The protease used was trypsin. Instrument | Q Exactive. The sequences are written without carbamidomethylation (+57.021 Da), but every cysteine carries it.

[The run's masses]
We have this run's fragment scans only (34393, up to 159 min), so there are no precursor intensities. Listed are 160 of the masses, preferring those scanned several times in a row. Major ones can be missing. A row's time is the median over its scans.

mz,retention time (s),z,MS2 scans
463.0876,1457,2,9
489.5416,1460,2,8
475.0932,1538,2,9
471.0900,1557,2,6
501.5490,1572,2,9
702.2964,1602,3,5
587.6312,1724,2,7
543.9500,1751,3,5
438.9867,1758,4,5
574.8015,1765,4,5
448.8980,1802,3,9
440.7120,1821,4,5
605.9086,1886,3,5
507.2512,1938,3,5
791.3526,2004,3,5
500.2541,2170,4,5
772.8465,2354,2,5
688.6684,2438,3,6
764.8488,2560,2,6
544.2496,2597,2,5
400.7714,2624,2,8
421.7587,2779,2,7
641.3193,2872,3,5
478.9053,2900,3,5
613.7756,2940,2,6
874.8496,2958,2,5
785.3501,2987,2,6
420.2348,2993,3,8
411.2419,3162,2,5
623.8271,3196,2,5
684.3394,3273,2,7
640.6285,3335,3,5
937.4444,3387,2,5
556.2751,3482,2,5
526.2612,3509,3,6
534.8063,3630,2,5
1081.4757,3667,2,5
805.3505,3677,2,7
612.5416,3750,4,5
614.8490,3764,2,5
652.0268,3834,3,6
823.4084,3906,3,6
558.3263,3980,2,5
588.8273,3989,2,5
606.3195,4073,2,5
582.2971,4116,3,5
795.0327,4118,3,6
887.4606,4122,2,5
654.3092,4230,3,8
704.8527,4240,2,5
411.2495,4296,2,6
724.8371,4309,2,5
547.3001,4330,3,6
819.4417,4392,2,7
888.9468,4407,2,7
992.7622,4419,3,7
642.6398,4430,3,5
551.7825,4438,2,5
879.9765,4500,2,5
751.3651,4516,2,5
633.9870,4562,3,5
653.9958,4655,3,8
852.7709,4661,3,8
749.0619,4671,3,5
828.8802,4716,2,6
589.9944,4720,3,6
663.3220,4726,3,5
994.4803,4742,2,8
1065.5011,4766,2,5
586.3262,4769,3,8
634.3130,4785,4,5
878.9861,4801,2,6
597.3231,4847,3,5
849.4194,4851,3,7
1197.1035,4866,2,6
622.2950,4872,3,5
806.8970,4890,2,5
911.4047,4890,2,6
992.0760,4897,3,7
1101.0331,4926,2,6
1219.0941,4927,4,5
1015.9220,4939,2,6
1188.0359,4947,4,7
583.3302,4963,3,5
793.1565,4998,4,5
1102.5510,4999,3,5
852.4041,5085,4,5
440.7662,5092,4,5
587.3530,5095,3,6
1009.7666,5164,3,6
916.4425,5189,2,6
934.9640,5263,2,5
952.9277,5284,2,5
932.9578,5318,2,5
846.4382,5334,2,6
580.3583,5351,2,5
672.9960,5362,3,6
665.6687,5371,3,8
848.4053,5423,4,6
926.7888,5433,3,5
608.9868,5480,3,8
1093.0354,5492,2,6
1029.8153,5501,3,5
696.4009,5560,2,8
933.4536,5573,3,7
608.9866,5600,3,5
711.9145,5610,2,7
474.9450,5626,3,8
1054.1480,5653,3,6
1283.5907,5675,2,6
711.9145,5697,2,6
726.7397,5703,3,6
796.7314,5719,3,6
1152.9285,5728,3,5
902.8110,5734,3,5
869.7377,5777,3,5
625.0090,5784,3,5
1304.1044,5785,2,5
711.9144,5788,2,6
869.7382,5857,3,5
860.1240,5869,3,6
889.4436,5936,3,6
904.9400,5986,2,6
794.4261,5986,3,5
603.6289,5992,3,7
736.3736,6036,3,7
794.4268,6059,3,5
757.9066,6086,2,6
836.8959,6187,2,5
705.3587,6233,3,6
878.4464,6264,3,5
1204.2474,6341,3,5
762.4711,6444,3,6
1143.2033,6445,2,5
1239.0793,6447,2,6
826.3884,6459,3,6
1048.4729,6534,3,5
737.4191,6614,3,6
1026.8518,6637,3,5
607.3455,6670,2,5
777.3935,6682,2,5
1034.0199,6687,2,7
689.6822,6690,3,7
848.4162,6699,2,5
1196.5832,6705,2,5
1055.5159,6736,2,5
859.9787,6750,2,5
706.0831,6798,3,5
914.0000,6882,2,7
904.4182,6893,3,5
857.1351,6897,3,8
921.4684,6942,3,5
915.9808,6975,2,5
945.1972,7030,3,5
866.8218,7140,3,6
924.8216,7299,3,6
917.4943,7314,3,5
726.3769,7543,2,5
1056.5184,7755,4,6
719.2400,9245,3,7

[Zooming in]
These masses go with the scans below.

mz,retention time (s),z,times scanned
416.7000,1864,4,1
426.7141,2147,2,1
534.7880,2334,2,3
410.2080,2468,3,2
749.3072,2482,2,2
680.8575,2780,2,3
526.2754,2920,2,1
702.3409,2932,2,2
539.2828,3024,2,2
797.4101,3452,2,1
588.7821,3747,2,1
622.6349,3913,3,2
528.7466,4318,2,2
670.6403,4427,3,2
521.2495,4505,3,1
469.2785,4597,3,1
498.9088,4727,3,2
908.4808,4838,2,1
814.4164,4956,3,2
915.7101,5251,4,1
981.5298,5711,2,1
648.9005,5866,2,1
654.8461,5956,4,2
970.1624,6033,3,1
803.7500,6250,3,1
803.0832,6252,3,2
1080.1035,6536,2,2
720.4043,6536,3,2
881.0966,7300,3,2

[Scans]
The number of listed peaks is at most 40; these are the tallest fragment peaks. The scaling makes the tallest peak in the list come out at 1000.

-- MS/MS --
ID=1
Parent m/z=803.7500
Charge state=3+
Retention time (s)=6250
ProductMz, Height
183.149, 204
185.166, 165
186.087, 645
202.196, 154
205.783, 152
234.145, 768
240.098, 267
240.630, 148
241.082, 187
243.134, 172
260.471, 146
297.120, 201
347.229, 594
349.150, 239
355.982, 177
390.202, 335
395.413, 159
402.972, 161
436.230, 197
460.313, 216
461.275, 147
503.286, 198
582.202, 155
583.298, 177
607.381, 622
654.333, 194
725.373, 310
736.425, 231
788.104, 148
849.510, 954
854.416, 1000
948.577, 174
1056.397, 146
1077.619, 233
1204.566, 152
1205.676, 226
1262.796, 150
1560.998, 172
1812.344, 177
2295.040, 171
Sequence: NALHFAAEYGQQEVIEFLISK at M+2 (confidence 0.99)
Ions assigned: 186.087 [b_2] | 234.145 [y_2] | 243.134 [internal-IE] | 347.229 [y_3] | 349.150 [internal-YGQ] | 390.202 [internal-IEF] | 436.230 [b_4] | 460.313 [y_4] | 461.275 [internal-FLIS] | 503.286 [internal-IEFL] | 583.298 [b_5] | 607.381 [y_5] | 654.333 [b_6] | 725.373 [b_7] | 736.425 [y_6] | 849.510 [y_7] | 854.416 [b_8] | 948.577 [y_8] | 1077.619 [y_9] | 1205.676 [y_10]

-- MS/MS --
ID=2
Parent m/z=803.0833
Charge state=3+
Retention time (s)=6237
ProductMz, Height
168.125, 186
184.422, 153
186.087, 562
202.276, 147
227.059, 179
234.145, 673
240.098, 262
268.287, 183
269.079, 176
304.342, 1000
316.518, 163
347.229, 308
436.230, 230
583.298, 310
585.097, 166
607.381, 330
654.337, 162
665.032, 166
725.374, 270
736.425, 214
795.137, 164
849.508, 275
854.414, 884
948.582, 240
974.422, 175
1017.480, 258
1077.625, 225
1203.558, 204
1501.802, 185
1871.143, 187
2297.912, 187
Sequence: NALHFAAEYGQQEVIEFLISK (confidence 0.99)
Ions assigned: 186.087 [b_2] | 234.145 [y_2] | 347.229 [y_3] | 436.230 [b_4] | 583.298 [b_5] | 607.381 [y_5] | 654.337 [b_6] | 725.374 [b_7] | 736.425 [y_6] | 849.508 [y_7] | 854.414 [b_8] | 948.582 [y_8] | 1017.480 [b_9] | 1077.625 [y_9]

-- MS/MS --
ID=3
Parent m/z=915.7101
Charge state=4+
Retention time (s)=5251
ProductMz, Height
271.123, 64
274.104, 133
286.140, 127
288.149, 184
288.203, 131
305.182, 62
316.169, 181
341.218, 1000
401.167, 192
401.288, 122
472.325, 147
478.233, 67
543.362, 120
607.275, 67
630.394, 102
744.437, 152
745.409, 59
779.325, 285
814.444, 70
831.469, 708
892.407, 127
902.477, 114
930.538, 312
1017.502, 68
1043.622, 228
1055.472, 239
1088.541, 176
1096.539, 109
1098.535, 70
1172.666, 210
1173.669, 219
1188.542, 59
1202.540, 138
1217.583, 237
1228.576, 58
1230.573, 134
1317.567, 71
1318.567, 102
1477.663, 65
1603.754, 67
Sequence: MRPGVTCANSGVKDEIMLEGNDIELVSNSAALIR (confidence 0.90)
Ions assigned: 271.123 [b_2-17] | 288.149 [b_2] | 288.203 [y_2] | 401.288 [y_3] | 472.325 [y_4] | 543.362 [y_5] | 607.275 [b_12-17(2+)] | 630.394 [y_6] | 744.437 [y_7] | 814.444 [y_8-17] | 831.469 [y_8] | 930.538 [y_9] | 1043.622 [y_10] | 1172.666 [y_11] | 1173.669 [y_11 M+1] | 1230.573 [b_12]
Likely interfering peptide: GIDDLDFYIGDEAMEK/2 at m/z 915.91, with 286.140 [b_3] | 401.167 [b_4] | 478.233 [y_4] | 779.325 [y_7] | 892.407 [y_8] | 1055.472 [y_9] | 1202.540 [y_10] | 1317.567 [y_11]

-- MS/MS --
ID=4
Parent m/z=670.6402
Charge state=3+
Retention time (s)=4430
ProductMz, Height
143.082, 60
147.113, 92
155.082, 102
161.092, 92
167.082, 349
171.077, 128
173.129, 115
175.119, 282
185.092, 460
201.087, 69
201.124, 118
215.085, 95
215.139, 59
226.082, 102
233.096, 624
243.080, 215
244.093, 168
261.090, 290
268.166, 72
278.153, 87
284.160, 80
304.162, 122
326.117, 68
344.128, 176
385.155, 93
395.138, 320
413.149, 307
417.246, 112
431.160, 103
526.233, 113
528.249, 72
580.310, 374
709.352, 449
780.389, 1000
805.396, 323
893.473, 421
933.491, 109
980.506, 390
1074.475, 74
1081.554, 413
Sequence: unassigned
Seems to contain ions of: EMTSLAEYIER/2 at m/z 671.32, with 175.119 [y_1] | 261.090 [b_2] | 304.162 [y_2] | 417.246 [y_3] | 580.310 [y_4] | 709.352 [y_5] | 780.389 [y_6] | 893.473 [y_7] | 980.506 [y_8] | 1081.554 [y_9]

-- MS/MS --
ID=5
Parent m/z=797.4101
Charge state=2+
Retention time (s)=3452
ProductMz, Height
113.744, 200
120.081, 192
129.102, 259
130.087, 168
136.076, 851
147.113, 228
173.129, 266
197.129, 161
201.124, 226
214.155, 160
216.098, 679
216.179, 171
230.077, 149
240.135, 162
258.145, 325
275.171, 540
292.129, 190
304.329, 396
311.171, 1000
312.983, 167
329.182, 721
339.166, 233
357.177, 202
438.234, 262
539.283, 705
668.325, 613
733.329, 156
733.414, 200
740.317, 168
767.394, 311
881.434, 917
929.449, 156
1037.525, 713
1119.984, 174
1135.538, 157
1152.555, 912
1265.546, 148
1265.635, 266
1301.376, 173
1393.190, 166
Sequence: LSQLDGVNVETYQK (confidence 0.99)
Ions assigned: 129.102 [y_1-18] | 130.087 [y_1-17] | 136.076 [Imm-Y] | 147.113 [y_1] | 173.129 [a_2] | 201.124 [b_2] | 216.098 [internal-SQ] | 258.145 [y_2-17] | 275.171 [y_2] | 292.129 [internal-YQ] | 311.171 [b_3-18] | 329.182 [b_3] | 357.177 [internal-QLD] | 438.234 [y_3] | 539.283 [y_4] | 668.325 [y_5] | 767.394 [y_6] | 881.434 [y_7] | 1037.525 [y_9] | 1152.555 [y_10] | 1265.635 [y_11]

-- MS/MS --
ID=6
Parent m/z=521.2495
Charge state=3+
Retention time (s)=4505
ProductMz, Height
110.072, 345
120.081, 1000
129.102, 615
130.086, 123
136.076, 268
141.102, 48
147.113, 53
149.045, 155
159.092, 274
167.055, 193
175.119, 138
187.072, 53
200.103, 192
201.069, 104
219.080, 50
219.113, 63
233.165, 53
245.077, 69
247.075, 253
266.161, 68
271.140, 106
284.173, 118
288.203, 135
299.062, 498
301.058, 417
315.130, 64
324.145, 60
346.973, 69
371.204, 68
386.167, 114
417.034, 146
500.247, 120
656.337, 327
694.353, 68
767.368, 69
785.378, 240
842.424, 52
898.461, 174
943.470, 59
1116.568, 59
Sequence: MDAQAFLEGVESHK (confidence 0.99)
Ions assigned: 110.072 [Imm-H] | 120.081 [Imm-F] | 129.102 [y_1-18] | 130.086 [y_1-17] | 147.113 [y_1] | 187.072 [internal-DA] | 200.103 [internal-AQ] | 219.080 [a_2] | 219.113 [internal-AF] | 247.075 [b_2] | 266.161 [y_2-18] | 271.140 [internal-AQA] | 284.173 [y_2] | 315.130 [internal-DAQ] | 371.204 [y_3] | 386.167 [internal-DAQA] | 500.247 [y_4] | 656.337 [y_6] | 767.368 [y_7-18] | 785.378 [y_7] | 898.461 [y_8] | 1116.568 [y_10]

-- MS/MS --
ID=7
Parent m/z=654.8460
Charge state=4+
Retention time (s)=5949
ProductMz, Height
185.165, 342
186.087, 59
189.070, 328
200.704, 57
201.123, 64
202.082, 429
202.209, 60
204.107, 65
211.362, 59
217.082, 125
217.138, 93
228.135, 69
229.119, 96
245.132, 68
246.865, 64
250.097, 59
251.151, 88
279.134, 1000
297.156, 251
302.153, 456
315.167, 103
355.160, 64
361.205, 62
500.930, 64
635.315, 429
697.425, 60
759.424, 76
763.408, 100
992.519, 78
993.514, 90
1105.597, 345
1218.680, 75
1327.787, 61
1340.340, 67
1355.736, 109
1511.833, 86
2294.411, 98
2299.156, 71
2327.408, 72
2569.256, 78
Sequence: NSIGMIVSSSWVHILTQKPSFER (confidence 0.90)
Ions assigned: 202.082 [b_2] | 297.156 [b_3-18] | 302.153 [internal-IGM] | 315.167 [b_3] | 355.160 [b_4-17] | 635.315 [y_5] | 763.408 [y_6] | 992.519 [y_8] | 993.514 [y_8 M+1] | 1105.597 [y_9] | 1218.680 [y_10] | 1355.736 [y_11]

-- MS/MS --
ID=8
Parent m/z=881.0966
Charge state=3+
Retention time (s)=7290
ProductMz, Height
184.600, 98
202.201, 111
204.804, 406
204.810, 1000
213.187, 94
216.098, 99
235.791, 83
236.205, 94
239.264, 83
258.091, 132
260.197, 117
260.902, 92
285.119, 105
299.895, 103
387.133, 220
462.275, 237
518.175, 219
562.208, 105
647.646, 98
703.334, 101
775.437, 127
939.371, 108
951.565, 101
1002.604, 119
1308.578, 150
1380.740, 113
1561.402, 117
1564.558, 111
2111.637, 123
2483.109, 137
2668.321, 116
Sequence: PCEMPFNEGISSQYLIEALAMLK (confidence 0.90)
Ions assigned: 258.091 [b_2] | 260.197 [y_2] | 387.133 [b_3] | 462.275 [y_4] | 518.175 [b_4] | 775.437 [y_7]

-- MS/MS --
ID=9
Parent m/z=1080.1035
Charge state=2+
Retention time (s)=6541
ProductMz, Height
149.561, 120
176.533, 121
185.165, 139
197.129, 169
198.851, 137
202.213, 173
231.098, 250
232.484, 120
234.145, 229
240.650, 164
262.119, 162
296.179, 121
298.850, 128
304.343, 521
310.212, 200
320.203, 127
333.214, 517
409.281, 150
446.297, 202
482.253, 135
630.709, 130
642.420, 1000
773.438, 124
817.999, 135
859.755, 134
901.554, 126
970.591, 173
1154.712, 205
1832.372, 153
Sequence: TDGFGLIGLEALSAGLPVLVSK at M+2 (confidence 0.90)
Ions assigned: 234.145 [y_2] | 262.119 [internal-GFG] | 310.212 [internal-LPV] | 333.214 [y_3] | 409.281 [internal-PVLV] | 446.297 [y_4] | 642.420 [y_6] | 970.591 [y_10] | 1154.712 [y_12]

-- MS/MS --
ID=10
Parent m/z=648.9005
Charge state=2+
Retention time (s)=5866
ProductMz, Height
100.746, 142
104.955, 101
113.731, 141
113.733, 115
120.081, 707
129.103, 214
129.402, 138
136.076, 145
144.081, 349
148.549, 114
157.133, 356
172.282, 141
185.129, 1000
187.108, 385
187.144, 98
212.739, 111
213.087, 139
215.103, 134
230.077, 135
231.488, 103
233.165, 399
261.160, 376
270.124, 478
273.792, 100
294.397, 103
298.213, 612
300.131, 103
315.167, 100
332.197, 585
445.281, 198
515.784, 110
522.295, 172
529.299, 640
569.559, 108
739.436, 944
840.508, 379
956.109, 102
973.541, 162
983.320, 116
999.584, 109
Sequence: IALFLPLPDVAK (confidence 0.80); another sequence or form (confidence 0.20)
Ions assigned: 120.081 [Imm-F] | 129.103 [y_1-18] | 157.133 [a_2] | 185.129 [b_2] | 187.108 [internal-DV-28] | 213.087 [internal-PD] | 215.103 [internal-DV] | 233.165 [internal-LF-28] | 261.160 [internal-LF] | 298.213 [b_3] | 332.197 [internal-ALF] | 445.281 [b_4] | 522.295 [internal-PLPDV] | 529.299 [y_5] | 739.436 [y_7] | 999.584 [y_9]

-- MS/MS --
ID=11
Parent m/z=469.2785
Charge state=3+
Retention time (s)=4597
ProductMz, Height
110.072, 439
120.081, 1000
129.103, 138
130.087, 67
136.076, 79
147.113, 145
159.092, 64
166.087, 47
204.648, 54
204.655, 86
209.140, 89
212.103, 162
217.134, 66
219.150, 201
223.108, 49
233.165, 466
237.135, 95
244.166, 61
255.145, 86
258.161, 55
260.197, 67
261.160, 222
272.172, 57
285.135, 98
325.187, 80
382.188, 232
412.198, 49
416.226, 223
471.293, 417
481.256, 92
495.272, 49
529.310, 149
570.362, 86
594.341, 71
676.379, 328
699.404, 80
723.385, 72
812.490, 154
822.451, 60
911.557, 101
Sequence: IPFHVLEVPNLK (confidence 0.99)
Ions assigned: 110.072 [Imm-H] | 120.081 [Imm-F] | 129.103 [y_1-18] | 130.087 [y_1-17] | 147.113 [y_1] | 209.140 [internal-HV-28] | 212.103 [internal-PN] | 237.135 [internal-HV] | 260.197 [y_2] | 285.135 [internal-FH] | 325.187 [internal-PNL] | 382.188 [internal-PFH] | 471.293 [y_4] | 481.256 [internal-PFHV] | 495.272 [b_4] | 570.362 [y_5] | 594.341 [b_5] | 699.404 [y_6] | 723.385 [internal-PFHVLE] | 812.490 [y_7] | 911.557 [y_8]

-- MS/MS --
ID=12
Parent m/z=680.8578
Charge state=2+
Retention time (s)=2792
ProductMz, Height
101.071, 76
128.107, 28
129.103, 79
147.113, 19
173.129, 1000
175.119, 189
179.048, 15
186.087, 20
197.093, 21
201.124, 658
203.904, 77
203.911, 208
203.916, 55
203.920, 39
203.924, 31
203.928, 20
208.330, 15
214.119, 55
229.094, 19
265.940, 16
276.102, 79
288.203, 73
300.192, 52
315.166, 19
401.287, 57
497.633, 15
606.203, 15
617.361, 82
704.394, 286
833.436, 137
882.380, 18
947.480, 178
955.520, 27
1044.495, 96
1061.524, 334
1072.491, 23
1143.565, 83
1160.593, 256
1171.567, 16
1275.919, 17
Sequence: TVVNNESSEIIR (confidence 0.99)
Ions assigned: 173.129 [a_2] | 175.119 [y_1] | 201.124 [b_2] | 214.119 [internal-VN] | 229.094 [internal-NN] | 288.203 [y_2] | 300.192 [b_3] | 401.287 [y_3] | 617.361 [y_5] | 704.394 [y_6] | 833.436 [y_7] | 947.480 [y_8] | 1044.495 [y_9-17] | 1061.524 [y_9] | 1143.565 [y_10-17] | 1160.593 [y_10]

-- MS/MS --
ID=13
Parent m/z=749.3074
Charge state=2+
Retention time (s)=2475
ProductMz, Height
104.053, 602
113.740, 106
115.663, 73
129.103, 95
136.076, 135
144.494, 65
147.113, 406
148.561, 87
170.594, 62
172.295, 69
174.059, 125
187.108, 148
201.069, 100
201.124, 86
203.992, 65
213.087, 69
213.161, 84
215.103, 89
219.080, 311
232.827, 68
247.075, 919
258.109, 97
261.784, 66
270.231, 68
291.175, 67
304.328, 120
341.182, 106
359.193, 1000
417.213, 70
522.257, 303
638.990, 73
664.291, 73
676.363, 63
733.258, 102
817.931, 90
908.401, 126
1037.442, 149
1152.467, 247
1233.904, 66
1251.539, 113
Sequence: MDVDEEQEYPDK (confidence 0.99)
Ions assigned: 104.053 [Imm-M] | 129.103 [y_1-18] | 136.076 [Imm-Y] | 147.113 [y_1] | 187.108 [internal-DV-28] | 213.087 [internal-PD] | 215.103 [internal-DV] | 219.080 [a_2] | 247.075 [b_2] | 258.109 [internal-EQ] | 341.182 [y_3-18] | 359.193 [y_3] | 522.257 [y_4] | 908.401 [y_7] | 1037.442 [y_8] | 1152.467 [y_9] | 1251.539 [y_10]

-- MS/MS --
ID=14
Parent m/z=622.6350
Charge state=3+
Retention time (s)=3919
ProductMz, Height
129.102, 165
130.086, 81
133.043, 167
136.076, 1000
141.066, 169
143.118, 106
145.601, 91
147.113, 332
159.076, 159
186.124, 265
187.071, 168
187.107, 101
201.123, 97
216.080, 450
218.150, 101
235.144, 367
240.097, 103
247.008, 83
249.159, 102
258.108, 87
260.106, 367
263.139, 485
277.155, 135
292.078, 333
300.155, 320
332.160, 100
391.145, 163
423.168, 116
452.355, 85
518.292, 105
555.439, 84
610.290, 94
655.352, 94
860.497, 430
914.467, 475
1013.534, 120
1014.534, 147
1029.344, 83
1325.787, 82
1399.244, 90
Sequence: ADIYVCMVSATHNVSAK (confidence 0.99)
Ions assigned: 129.102 [y_1-18] | 130.086 [y_1-17] | 133.043 [Imm-C(cam)] | 136.076 [Imm-Y] | 147.113 [y_1] | 159.076 [a_2] | 187.071 [b_2] | 201.123 [y_2-17] | 218.150 [y_2] | 300.155 [b_3] | 391.145 [internal-VCM] | 423.168 [internal-YVC] | 518.292 [y_5] | 655.352 [y_6] | 914.467 [y_9] | 1013.534 [y_10] | 1014.534 [y_10 M+1]

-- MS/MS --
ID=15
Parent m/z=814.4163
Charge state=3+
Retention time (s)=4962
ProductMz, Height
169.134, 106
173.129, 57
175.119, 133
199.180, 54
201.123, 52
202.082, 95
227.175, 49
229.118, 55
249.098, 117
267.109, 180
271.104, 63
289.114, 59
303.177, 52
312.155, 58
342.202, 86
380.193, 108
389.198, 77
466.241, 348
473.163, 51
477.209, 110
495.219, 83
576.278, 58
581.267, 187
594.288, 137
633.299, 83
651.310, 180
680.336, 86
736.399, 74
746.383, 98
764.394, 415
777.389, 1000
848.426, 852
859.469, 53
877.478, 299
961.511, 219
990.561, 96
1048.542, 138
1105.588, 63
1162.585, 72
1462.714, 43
Sequence: EHLDVGIILDSSNSIAPVDYQR (confidence 0.99)
Ions assigned: 173.129 [internal-SI-28] | 175.119 [y_1] | 199.180 [internal-II-28] | 201.123 [internal-SI] | 202.082 [internal-SN] | 227.175 [internal-II] | 229.118 [internal-LD] | 249.098 [b_2-18] | 267.109 [b_2] | 271.104 [internal-SSN-18] | 289.114 [internal-SSN] | 303.177 [y_2] | 312.155 [internal-PVD] | 342.202 [internal-ILD] | 380.193 [b_3] | 389.198 [y_6(2+)] | 466.241 [y_3] | 477.209 [b_4-18] | 495.219 [b_4] | 576.278 [b_5-18] | 581.267 [y_4] | 594.288 [b_5] | 633.299 [b_6-18] | 651.310 [b_6] | 680.336 [y_5] | 736.399 [a_7] | 746.383 [b_7-18] | 764.394 [b_7] | 777.389 [y_6] | 848.426 [y_7] | 859.469 [b_8-18] | 877.478 [b_8] | 961.511 [y_8] | 990.561 [b_9] | 1048.542 [y_9] | 1105.588 [b_10] | 1162.585 [y_10] | 1462.714 [b_14-18]

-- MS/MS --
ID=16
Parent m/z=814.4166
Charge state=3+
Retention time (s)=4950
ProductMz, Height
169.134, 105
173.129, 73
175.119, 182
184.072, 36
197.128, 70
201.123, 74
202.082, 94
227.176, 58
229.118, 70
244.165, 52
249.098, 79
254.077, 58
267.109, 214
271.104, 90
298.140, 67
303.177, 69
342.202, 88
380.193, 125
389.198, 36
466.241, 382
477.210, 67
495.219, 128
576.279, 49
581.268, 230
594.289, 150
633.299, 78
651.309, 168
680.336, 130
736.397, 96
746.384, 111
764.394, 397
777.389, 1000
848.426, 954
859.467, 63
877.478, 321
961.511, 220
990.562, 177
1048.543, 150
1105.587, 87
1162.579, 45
Same precursor as scan 15 and at about the same time. Recurring here: that scan's y_4, y_5, y_6, y_6(2+), y_7, y_8, y_9 and y_10.
Sequence: EHLDVGIILDSSNSIAPVDYQR (confidence 0.99)
Ions assigned: 169.134 [internal-PV-28] | 173.129 [internal-SI-28] | 175.119 [y_1] | 184.072 [internal-SN-18] | 197.128 [internal-PV] | 201.123 [internal-SI] | 202.082 [internal-SN] | 227.176 [internal-II] | 229.118 [internal-LD] | 249.098 [b_2-18] | 267.109 [b_2] | 303.177 [y_2] | 342.202 [internal-ILD] | 380.193 [b_3] | 389.198 [y_6(2+)] | 466.241 [y_3] | 477.210 [b_4-18] | 495.219 [b_4] | 576.279 [b_5-18] | 581.268 [y_4] | 594.289 [b_5] | 633.299 [b_6-18] | 651.309 [b_6] | 680.336 [y_5] | 736.397 [a_7] | 746.384 [b_7-18] | 764.394 [b_7] | 777.389 [y_6] | 848.426 [y_7] | 859.467 [b_8-18] | 877.478 [b_8] | 961.511 [y_8] | 990.562 [b_9] | 1048.543 [y_9] | 1105.587 [b_10] | 1162.579 [y_10]

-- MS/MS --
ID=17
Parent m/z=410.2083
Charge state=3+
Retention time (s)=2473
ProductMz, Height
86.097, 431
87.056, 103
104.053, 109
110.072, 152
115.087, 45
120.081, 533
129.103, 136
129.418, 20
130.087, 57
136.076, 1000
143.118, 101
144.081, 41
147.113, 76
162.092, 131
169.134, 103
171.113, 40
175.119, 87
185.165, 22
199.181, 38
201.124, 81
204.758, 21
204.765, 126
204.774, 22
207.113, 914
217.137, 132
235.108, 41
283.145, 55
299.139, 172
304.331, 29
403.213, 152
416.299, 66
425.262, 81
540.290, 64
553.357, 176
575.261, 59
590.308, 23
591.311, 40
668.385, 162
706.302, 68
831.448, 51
Sequence: SFYYDHLRK (confidence 0.99)
Ions assigned: 86.097 [Imm-L/I] | 110.072 [Imm-H] | 120.081 [Imm-F] | 129.103 [y_1-18] | 130.087 [y_1-17] | 136.076 [Imm-Y] | 147.113 [y_1] | 207.113 [a_2] | 235.108 [b_2] | 416.299 [y_3] | 553.357 [y_4] | 668.385 [y_5] | 831.448 [y_6]

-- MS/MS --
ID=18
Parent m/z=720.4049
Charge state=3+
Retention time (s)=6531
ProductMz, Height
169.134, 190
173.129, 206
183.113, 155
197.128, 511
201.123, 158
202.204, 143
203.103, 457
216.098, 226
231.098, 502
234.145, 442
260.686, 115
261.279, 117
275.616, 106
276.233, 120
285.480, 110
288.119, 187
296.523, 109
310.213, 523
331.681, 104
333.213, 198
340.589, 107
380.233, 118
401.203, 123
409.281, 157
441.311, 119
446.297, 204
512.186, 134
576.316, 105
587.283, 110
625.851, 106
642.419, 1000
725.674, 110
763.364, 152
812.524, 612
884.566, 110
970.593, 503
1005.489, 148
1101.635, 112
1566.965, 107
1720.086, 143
Sequence: TDGFGLIGLEALSAGLPVLVSK at M+2 (confidence 0.90)
Ions assigned: 216.098 [internal-SAG] | 234.145 [y_2] | 310.213 [internal-LPV] | 333.213 [y_3] | 401.203 [internal-EALS] | 409.281 [internal-PVLV] | 446.297 [y_4] | 642.419 [y_6] | 812.524 [y_8] | 970.593 [y_10]

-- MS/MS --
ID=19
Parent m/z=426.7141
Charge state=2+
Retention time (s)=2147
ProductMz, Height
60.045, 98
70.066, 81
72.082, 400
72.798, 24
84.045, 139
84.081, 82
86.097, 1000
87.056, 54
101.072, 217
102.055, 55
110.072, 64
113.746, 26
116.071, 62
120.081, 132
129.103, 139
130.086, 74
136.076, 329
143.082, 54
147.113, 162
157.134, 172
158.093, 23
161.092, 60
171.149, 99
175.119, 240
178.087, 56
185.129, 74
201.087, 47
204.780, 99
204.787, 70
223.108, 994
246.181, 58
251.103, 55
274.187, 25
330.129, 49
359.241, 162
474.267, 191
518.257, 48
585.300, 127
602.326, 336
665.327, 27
Sequence: SYQDALR (confidence 0.75); another sequence or form (confidence 0.25)
Ions assigned: 60.045 [a_1] | 84.045 [Imm-Q-17] | 86.097 [Imm-L/I] | 101.072 [Imm-Q] | 136.076 [Imm-Y] | 157.134 [internal-AL-28] | 158.093 [y_1-17] | 175.119 [y_1] | 185.129 [internal-AL] | 223.108 [a_2] | 251.103 [b_2] | 359.241 [y_3] | 474.267 [y_4] | 585.300 [y_5-17] | 602.326 [y_5]

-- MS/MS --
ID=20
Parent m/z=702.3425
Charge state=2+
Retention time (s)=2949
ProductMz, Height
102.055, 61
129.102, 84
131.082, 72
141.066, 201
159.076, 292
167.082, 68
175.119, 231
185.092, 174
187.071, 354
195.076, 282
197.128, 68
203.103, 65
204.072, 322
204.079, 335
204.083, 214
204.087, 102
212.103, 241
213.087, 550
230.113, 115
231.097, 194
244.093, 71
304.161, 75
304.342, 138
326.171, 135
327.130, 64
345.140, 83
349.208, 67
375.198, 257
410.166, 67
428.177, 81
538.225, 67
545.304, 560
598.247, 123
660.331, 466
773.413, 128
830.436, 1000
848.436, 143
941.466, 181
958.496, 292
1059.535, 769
Sequence: GEGTTQGLDGLAER (confidence 0.99)
Ions assigned: 102.055 [Imm-E] | 159.076 [a_2] | 175.119 [y_1] | 185.092 [internal-TT-18] | 187.071 [b_2] | 203.103 [internal-TT] | 212.103 [internal-TQ-18] | 230.113 [internal-TQ] | 244.093 [b_3] | 304.161 [y_2] | 327.130 [b_4-18] | 345.140 [b_4] | 375.198 [y_3] | 428.177 [b_5-18] | 545.304 [y_5] | 660.331 [y_6] | 773.413 [y_7] | 830.436 [y_8] | 941.466 [y_9-17] | 958.496 [y_9] | 1059.535 [y_10]

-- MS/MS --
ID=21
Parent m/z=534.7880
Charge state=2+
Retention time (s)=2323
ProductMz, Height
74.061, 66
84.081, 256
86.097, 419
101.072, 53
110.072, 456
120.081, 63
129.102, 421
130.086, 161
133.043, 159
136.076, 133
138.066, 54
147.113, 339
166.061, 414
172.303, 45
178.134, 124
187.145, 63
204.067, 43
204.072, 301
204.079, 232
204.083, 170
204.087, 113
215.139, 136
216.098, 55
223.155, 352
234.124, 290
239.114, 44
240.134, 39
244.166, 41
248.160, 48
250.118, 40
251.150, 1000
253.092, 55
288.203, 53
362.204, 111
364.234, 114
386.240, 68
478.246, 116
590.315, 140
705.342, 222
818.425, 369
Sequence: LHIDVENTK (confidence 0.99)
Ions assigned: 74.061 [Imm-T] | 84.081 [Imm-K-17] | 86.097 [Imm-L/I] | 110.072 [Imm-H] | 129.102 [y_1-18] | 130.086 [y_1-17] | 147.113 [y_1] | 216.098 [internal-NT] | 223.155 [a_2] | 240.134 [b_4(2+)] | 248.160 [y_2] | 251.150 [b_2] | 362.204 [y_3] | 364.234 [b_3] | 478.246 [y_8(2+)] | 590.315 [y_5] | 705.342 [y_6] | 818.425 [y_7]

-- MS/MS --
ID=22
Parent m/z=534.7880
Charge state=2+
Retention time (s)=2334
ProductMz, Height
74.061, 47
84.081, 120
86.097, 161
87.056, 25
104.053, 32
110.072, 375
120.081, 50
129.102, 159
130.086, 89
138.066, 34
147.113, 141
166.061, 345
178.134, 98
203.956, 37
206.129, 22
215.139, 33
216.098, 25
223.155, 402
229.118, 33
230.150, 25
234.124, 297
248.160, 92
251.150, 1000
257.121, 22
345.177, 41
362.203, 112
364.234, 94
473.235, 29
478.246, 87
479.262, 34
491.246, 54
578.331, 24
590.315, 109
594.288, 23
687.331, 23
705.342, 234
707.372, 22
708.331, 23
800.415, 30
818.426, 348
The same precursor as scan 21 and at about the same time. The peaks in common include that scan's b_3, y_1, y_2, y_3, y_5, y_6, y_7 and y_8(2+).
Sequence: LHIDVENTK (confidence 0.99)
Ions assigned: 74.061 [Imm-T] | 84.081 [Imm-K-17] | 86.097 [Imm-L/I] | 87.056 [Imm-N] | 110.072 [Imm-H] | 129.102 [y_1-18] | 130.086 [y_1-17] | 147.113 [y_1] | 216.098 [internal-NT] | 223.155 [a_2] | 229.118 [internal-ID] | 230.150 [y_2-18] | 248.160 [y_2] | 251.150 [b_2] | 345.177 [y_3-17] | 362.203 [y_3] | 364.234 [b_3] | 473.235 [y_4-18] | 478.246 [y_8(2+)] | 479.262 [b_4] | 491.246 [y_4] | 578.331 [b_5] | 590.315 [y_5] | 687.331 [y_6-18] | 705.342 [y_6] | 707.372 [b_6] | 800.415 [y_7-18] | 818.426 [y_7]

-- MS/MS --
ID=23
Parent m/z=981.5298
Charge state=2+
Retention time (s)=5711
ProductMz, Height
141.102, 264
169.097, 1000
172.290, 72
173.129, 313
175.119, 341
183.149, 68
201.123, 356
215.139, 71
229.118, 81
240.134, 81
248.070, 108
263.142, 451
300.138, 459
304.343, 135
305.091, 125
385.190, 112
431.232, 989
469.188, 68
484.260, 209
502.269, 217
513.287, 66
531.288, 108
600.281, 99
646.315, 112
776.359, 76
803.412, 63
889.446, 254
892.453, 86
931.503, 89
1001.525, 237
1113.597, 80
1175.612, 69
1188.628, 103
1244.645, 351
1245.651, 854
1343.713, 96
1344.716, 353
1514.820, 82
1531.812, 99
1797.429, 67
Sequence: no peptide assigned

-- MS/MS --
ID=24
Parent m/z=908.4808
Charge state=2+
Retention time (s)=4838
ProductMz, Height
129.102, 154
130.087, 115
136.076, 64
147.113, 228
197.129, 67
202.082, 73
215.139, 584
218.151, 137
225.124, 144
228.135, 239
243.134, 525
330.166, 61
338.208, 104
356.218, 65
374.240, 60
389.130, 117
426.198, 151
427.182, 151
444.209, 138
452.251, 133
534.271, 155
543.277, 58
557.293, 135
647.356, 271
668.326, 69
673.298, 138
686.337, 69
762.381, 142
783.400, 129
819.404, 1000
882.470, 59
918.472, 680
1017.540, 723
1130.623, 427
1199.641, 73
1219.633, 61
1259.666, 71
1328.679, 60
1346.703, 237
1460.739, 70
Sequence: EILNSEIVVGDLCQVK (confidence 0.99)
Ions assigned: 129.102 [y_1-18] | 130.087 [y_1-17] | 147.113 [y_1] | 202.082 [internal-NS] | 215.139 [a_2] | 225.124 [b_2-18] | 228.135 [internal-LN] | 243.134 [b_2] | 330.166 [internal-SEI] | 338.208 [b_3-18] | 356.218 [b_3] | 374.240 [y_3] | 444.209 [internal-LNSE] | 452.251 [b_4-18] | 534.271 [y_4] | 557.293 [b_5] | 647.356 [y_5] | 668.326 [b_6-18] | 686.337 [b_6] | 762.381 [y_6] | 819.404 [y_7] | 918.472 [y_8] | 1017.540 [y_9] | 1130.623 [y_10] | 1259.666 [y_11] | 1328.679 [y_12-18] | 1346.703 [y_12] | 1460.739 [y_13]

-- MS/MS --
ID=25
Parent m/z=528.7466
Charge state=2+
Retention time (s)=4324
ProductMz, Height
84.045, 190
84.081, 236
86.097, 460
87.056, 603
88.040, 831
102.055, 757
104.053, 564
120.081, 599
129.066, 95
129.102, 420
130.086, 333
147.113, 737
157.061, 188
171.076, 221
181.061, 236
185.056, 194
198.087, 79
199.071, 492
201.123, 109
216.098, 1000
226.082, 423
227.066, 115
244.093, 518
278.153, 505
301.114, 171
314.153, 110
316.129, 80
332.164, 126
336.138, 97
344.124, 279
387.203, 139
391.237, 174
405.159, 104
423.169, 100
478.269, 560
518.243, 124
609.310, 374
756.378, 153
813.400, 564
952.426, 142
Sequence: NEGFMSLMK (confidence 0.99)
Ions assigned: 84.045 [Imm-E-18] | 84.081 [Imm-K-17] | 86.097 [Imm-L/I] | 87.056 [a_1] | 102.055 [Imm-E] | 104.053 [Imm-M] | 120.081 [Imm-F] | 129.102 [y_1-18] | 130.086 [y_1-17] | 147.113 [y_1] | 201.123 [internal-SL] | 216.098 [a_2] | 226.082 [b_2-18] | 227.066 [b_2-17] | 244.093 [b_2] | 278.153 [y_2] | 301.114 [b_3] | 314.153 [internal-MSL-18] | 332.164 [internal-MSL] | 336.138 [internal-GFM] | 391.237 [y_3] | 423.169 [internal-GFMS] | 478.269 [y_4] | 609.310 [y_5] | 756.378 [y_6] | 813.400 [y_7]

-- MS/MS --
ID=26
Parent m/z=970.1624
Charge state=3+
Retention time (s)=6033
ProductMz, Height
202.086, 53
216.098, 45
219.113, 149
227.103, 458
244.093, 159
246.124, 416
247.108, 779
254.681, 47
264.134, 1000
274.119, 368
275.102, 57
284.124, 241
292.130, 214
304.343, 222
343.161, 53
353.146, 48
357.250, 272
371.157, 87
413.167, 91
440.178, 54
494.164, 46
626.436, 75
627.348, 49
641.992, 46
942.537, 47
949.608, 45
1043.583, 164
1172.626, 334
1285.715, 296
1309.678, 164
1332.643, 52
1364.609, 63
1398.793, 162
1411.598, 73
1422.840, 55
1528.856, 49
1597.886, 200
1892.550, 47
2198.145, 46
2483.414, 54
Sequence: no confident match

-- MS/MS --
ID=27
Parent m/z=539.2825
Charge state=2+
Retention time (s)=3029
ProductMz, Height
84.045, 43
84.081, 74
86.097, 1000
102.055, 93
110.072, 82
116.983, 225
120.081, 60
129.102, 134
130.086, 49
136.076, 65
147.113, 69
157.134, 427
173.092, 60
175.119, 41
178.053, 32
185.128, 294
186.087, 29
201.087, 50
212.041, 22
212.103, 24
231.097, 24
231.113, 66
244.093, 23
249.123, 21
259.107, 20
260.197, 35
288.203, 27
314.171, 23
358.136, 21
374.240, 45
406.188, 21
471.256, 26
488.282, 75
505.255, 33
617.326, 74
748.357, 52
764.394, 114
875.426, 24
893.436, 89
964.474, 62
Sequence: LAEFENNLK (confidence 0.99)
Ions assigned: 84.045 [Imm-E-18] | 84.081 [Imm-K-17] | 86.097 [Imm-L/I] | 102.055 [Imm-E] | 120.081 [Imm-F] | 129.102 [y_1-18] | 130.086 [y_1-17] | 147.113 [y_1] | 157.134 [a_2] | 173.092 [internal-AE-28] | 185.128 [b_2] | 201.087 [internal-AE] | 244.093 [internal-EN] | 260.197 [y_2] | 314.171 [b_3] | 358.136 [internal-ENN] | 374.240 [y_3] | 471.256 [y_4-17] | 488.282 [y_4] | 617.326 [y_5] | 764.394 [y_6] | 875.426 [y_7-18] | 893.436 [y_7] | 964.474 [y_8]

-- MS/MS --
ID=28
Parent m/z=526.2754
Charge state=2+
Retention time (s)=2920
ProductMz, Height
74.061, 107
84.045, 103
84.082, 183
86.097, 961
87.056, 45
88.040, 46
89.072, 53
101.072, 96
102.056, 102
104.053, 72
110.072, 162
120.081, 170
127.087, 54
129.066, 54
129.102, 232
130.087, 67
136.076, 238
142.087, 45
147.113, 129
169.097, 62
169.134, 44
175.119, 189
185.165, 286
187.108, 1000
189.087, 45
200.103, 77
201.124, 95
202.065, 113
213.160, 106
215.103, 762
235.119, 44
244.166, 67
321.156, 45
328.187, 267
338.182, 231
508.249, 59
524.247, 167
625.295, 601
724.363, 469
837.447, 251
Sequence: DVLVTGEYR (confidence 0.99)
Ions assigned: 74.061 [Imm-T] | 84.045 [Imm-E-18] | 86.097 [Imm-L/I] | 88.040 [a_1] | 102.056 [Imm-E] | 136.076 [Imm-Y] | 175.119 [y_1] | 185.165 [internal-VL-28] | 187.108 [a_2] | 201.124 [internal-VT] | 213.160 [internal-VL] | 215.103 [b_2] | 321.156 [y_2-17] | 328.187 [b_3] | 338.182 [y_2] | 524.247 [y_4] | 625.295 [y_5] | 724.363 [y_6] | 837.447 [y_7]

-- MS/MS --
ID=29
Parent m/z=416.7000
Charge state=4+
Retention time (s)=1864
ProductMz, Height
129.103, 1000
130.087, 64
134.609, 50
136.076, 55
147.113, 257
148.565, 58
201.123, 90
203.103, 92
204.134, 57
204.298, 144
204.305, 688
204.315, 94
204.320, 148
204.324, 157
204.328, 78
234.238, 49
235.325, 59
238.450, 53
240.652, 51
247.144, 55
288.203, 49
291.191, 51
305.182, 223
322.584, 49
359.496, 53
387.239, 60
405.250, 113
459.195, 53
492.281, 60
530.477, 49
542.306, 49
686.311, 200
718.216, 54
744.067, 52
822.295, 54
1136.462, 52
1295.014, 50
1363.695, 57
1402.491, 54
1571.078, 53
Sequence: not identified

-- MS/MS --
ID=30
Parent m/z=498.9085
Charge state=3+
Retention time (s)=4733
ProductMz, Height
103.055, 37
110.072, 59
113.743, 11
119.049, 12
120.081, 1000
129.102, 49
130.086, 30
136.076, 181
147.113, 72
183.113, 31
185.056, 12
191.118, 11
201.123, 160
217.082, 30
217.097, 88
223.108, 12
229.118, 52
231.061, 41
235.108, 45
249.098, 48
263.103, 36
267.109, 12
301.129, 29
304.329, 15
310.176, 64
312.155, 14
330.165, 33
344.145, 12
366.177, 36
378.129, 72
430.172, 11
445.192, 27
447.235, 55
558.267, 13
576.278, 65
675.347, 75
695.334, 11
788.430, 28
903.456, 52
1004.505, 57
Sequence: FDDLTDLVEHYK (confidence 0.99)
Ions assigned: 110.072 [Imm-H] | 120.081 [Imm-F] | 129.102 [y_1-18] | 130.086 [y_1-17] | 136.076 [Imm-Y] | 147.113 [y_1] | 201.123 [internal-DL-28] | 217.082 [internal-TD] | 229.118 [internal-DL] | 231.061 [internal-DD] | 235.108 [a_2] | 249.098 [internal-EH-18] | 263.103 [b_2] | 267.109 [internal-EH] | 301.129 [internal-HY] | 310.176 [y_2] | 312.155 [internal-DLT-18] | 330.165 [internal-DLT] | 344.145 [internal-DDL] | 366.177 [internal-VEH] | 378.129 [b_3] | 430.172 [internal-EHY] | 445.192 [internal-DDLT] | 447.235 [y_3] | 558.267 [y_4-18] | 576.278 [y_4] | 675.347 [y_5] | 788.430 [y_6] | 903.456 [y_7] | 1004.505 [y_8]

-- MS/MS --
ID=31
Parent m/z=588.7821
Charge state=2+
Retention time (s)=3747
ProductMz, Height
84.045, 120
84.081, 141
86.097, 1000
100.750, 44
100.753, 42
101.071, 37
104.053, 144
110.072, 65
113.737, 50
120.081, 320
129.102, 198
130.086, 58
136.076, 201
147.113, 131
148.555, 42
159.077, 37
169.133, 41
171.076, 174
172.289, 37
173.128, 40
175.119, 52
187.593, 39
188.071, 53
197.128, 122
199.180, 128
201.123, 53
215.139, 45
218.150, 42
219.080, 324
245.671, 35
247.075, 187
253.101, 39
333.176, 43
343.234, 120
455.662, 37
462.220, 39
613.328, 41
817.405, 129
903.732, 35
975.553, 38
Sequence: DMINQLEDAK (confidence 0.99)
Ions assigned: 84.045 [Imm-E-18] | 84.081 [Imm-K-17] | 86.097 [Imm-L/I] | 101.071 [Imm-Q] | 104.053 [Imm-M] | 129.102 [y_1-18] | 130.086 [y_1-17] | 147.113 [y_1] | 201.123 [y_2-17] | 218.150 [y_2] | 219.080 [a_2] | 247.075 [b_2] | 333.176 [y_3] | 462.220 [y_4] | 817.405 [y_7]

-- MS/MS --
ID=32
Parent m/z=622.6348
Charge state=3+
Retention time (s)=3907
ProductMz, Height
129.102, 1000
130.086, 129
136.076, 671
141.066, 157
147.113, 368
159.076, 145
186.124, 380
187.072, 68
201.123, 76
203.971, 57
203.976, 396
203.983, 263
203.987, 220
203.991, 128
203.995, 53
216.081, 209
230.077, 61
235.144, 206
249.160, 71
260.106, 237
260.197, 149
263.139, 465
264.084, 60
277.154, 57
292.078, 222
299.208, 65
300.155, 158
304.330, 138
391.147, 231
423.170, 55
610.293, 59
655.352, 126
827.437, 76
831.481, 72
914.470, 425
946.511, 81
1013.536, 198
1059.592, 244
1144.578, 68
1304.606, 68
Same precursor as scan 14 and at about the same time. Recurring here: that scan's b_2, b_3, y_1, y_6, y_9 and y_10.
Sequence: ADIYVCMVSATHNVSAK (confidence 0.99)
Ions assigned: 129.102 [y_1-18] | 130.086 [y_1-17] | 136.076 [Imm-Y] | 147.113 [y_1] | 159.076 [a_2] | 187.072 [b_2] | 201.123 [y_2-17] | 300.155 [b_3] | 391.147 [internal-VCM] | 423.170 [internal-YVC] | 655.352 [y_6] | 827.437 [y_8] | 914.470 [y_9] | 1013.536 [y_10] | 1144.578 [y_11] | 1304.606 [y_12]
Likely interfering peptide: GKLDEVITELK/2 at m/z 622.86, with 186.124 [b_2] | 260.197 [y_2] | 299.208 [b_3] | 831.481 [y_7] | 946.511 [y_8] | 1059.592 [y_9]

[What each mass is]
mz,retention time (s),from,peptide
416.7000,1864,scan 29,unassigned
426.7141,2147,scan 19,SYQDALR (uncertain)
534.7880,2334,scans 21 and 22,LHIDVENTK
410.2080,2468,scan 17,SFYYDHLRK
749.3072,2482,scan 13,MDVDEEQEYPDK
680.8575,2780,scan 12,TVVNNESSEIIR
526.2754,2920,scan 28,DVLVTGEYR
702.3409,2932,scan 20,GEGTTQGLDGLAER
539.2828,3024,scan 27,LAEFENNLK
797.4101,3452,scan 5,LSQLDGVNVETYQK
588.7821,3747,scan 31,DMINQLEDAK
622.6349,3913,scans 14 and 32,ADIYVCMVSATHNVSAK
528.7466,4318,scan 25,NEGFMSLMK
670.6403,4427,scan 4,unassigned
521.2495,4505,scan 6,MDAQAFLEGVESHK
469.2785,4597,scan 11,IPFHVLEVPNLK
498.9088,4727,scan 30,FDDLTDLVEHYK
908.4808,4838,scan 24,EILNSEIVVGDLCQVK
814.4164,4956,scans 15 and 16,EHLDVGIILDSSNSIAPVDYQR
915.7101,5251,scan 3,MRPGVTCANSGVKDEIMLEGNDIELVSNSAALIR
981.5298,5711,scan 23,unassigned
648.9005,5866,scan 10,IALFLPLPDVAK (uncertain)
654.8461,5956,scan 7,NSIGMIVSSSWVHILTQKPSFER
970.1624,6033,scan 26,unassigned
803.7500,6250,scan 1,NALHFAAEYGQQEVIEFLISK at M+2
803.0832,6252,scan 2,NALHFAAEYGQQEVIEFLISK
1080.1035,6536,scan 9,TDGFGLIGLEALSAGLPVLVSK at M+2
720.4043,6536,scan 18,TDGFGLIGLEALSAGLPVLVSK at M+2
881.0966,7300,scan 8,PCEMPFNEGISSQYLIEALAMLK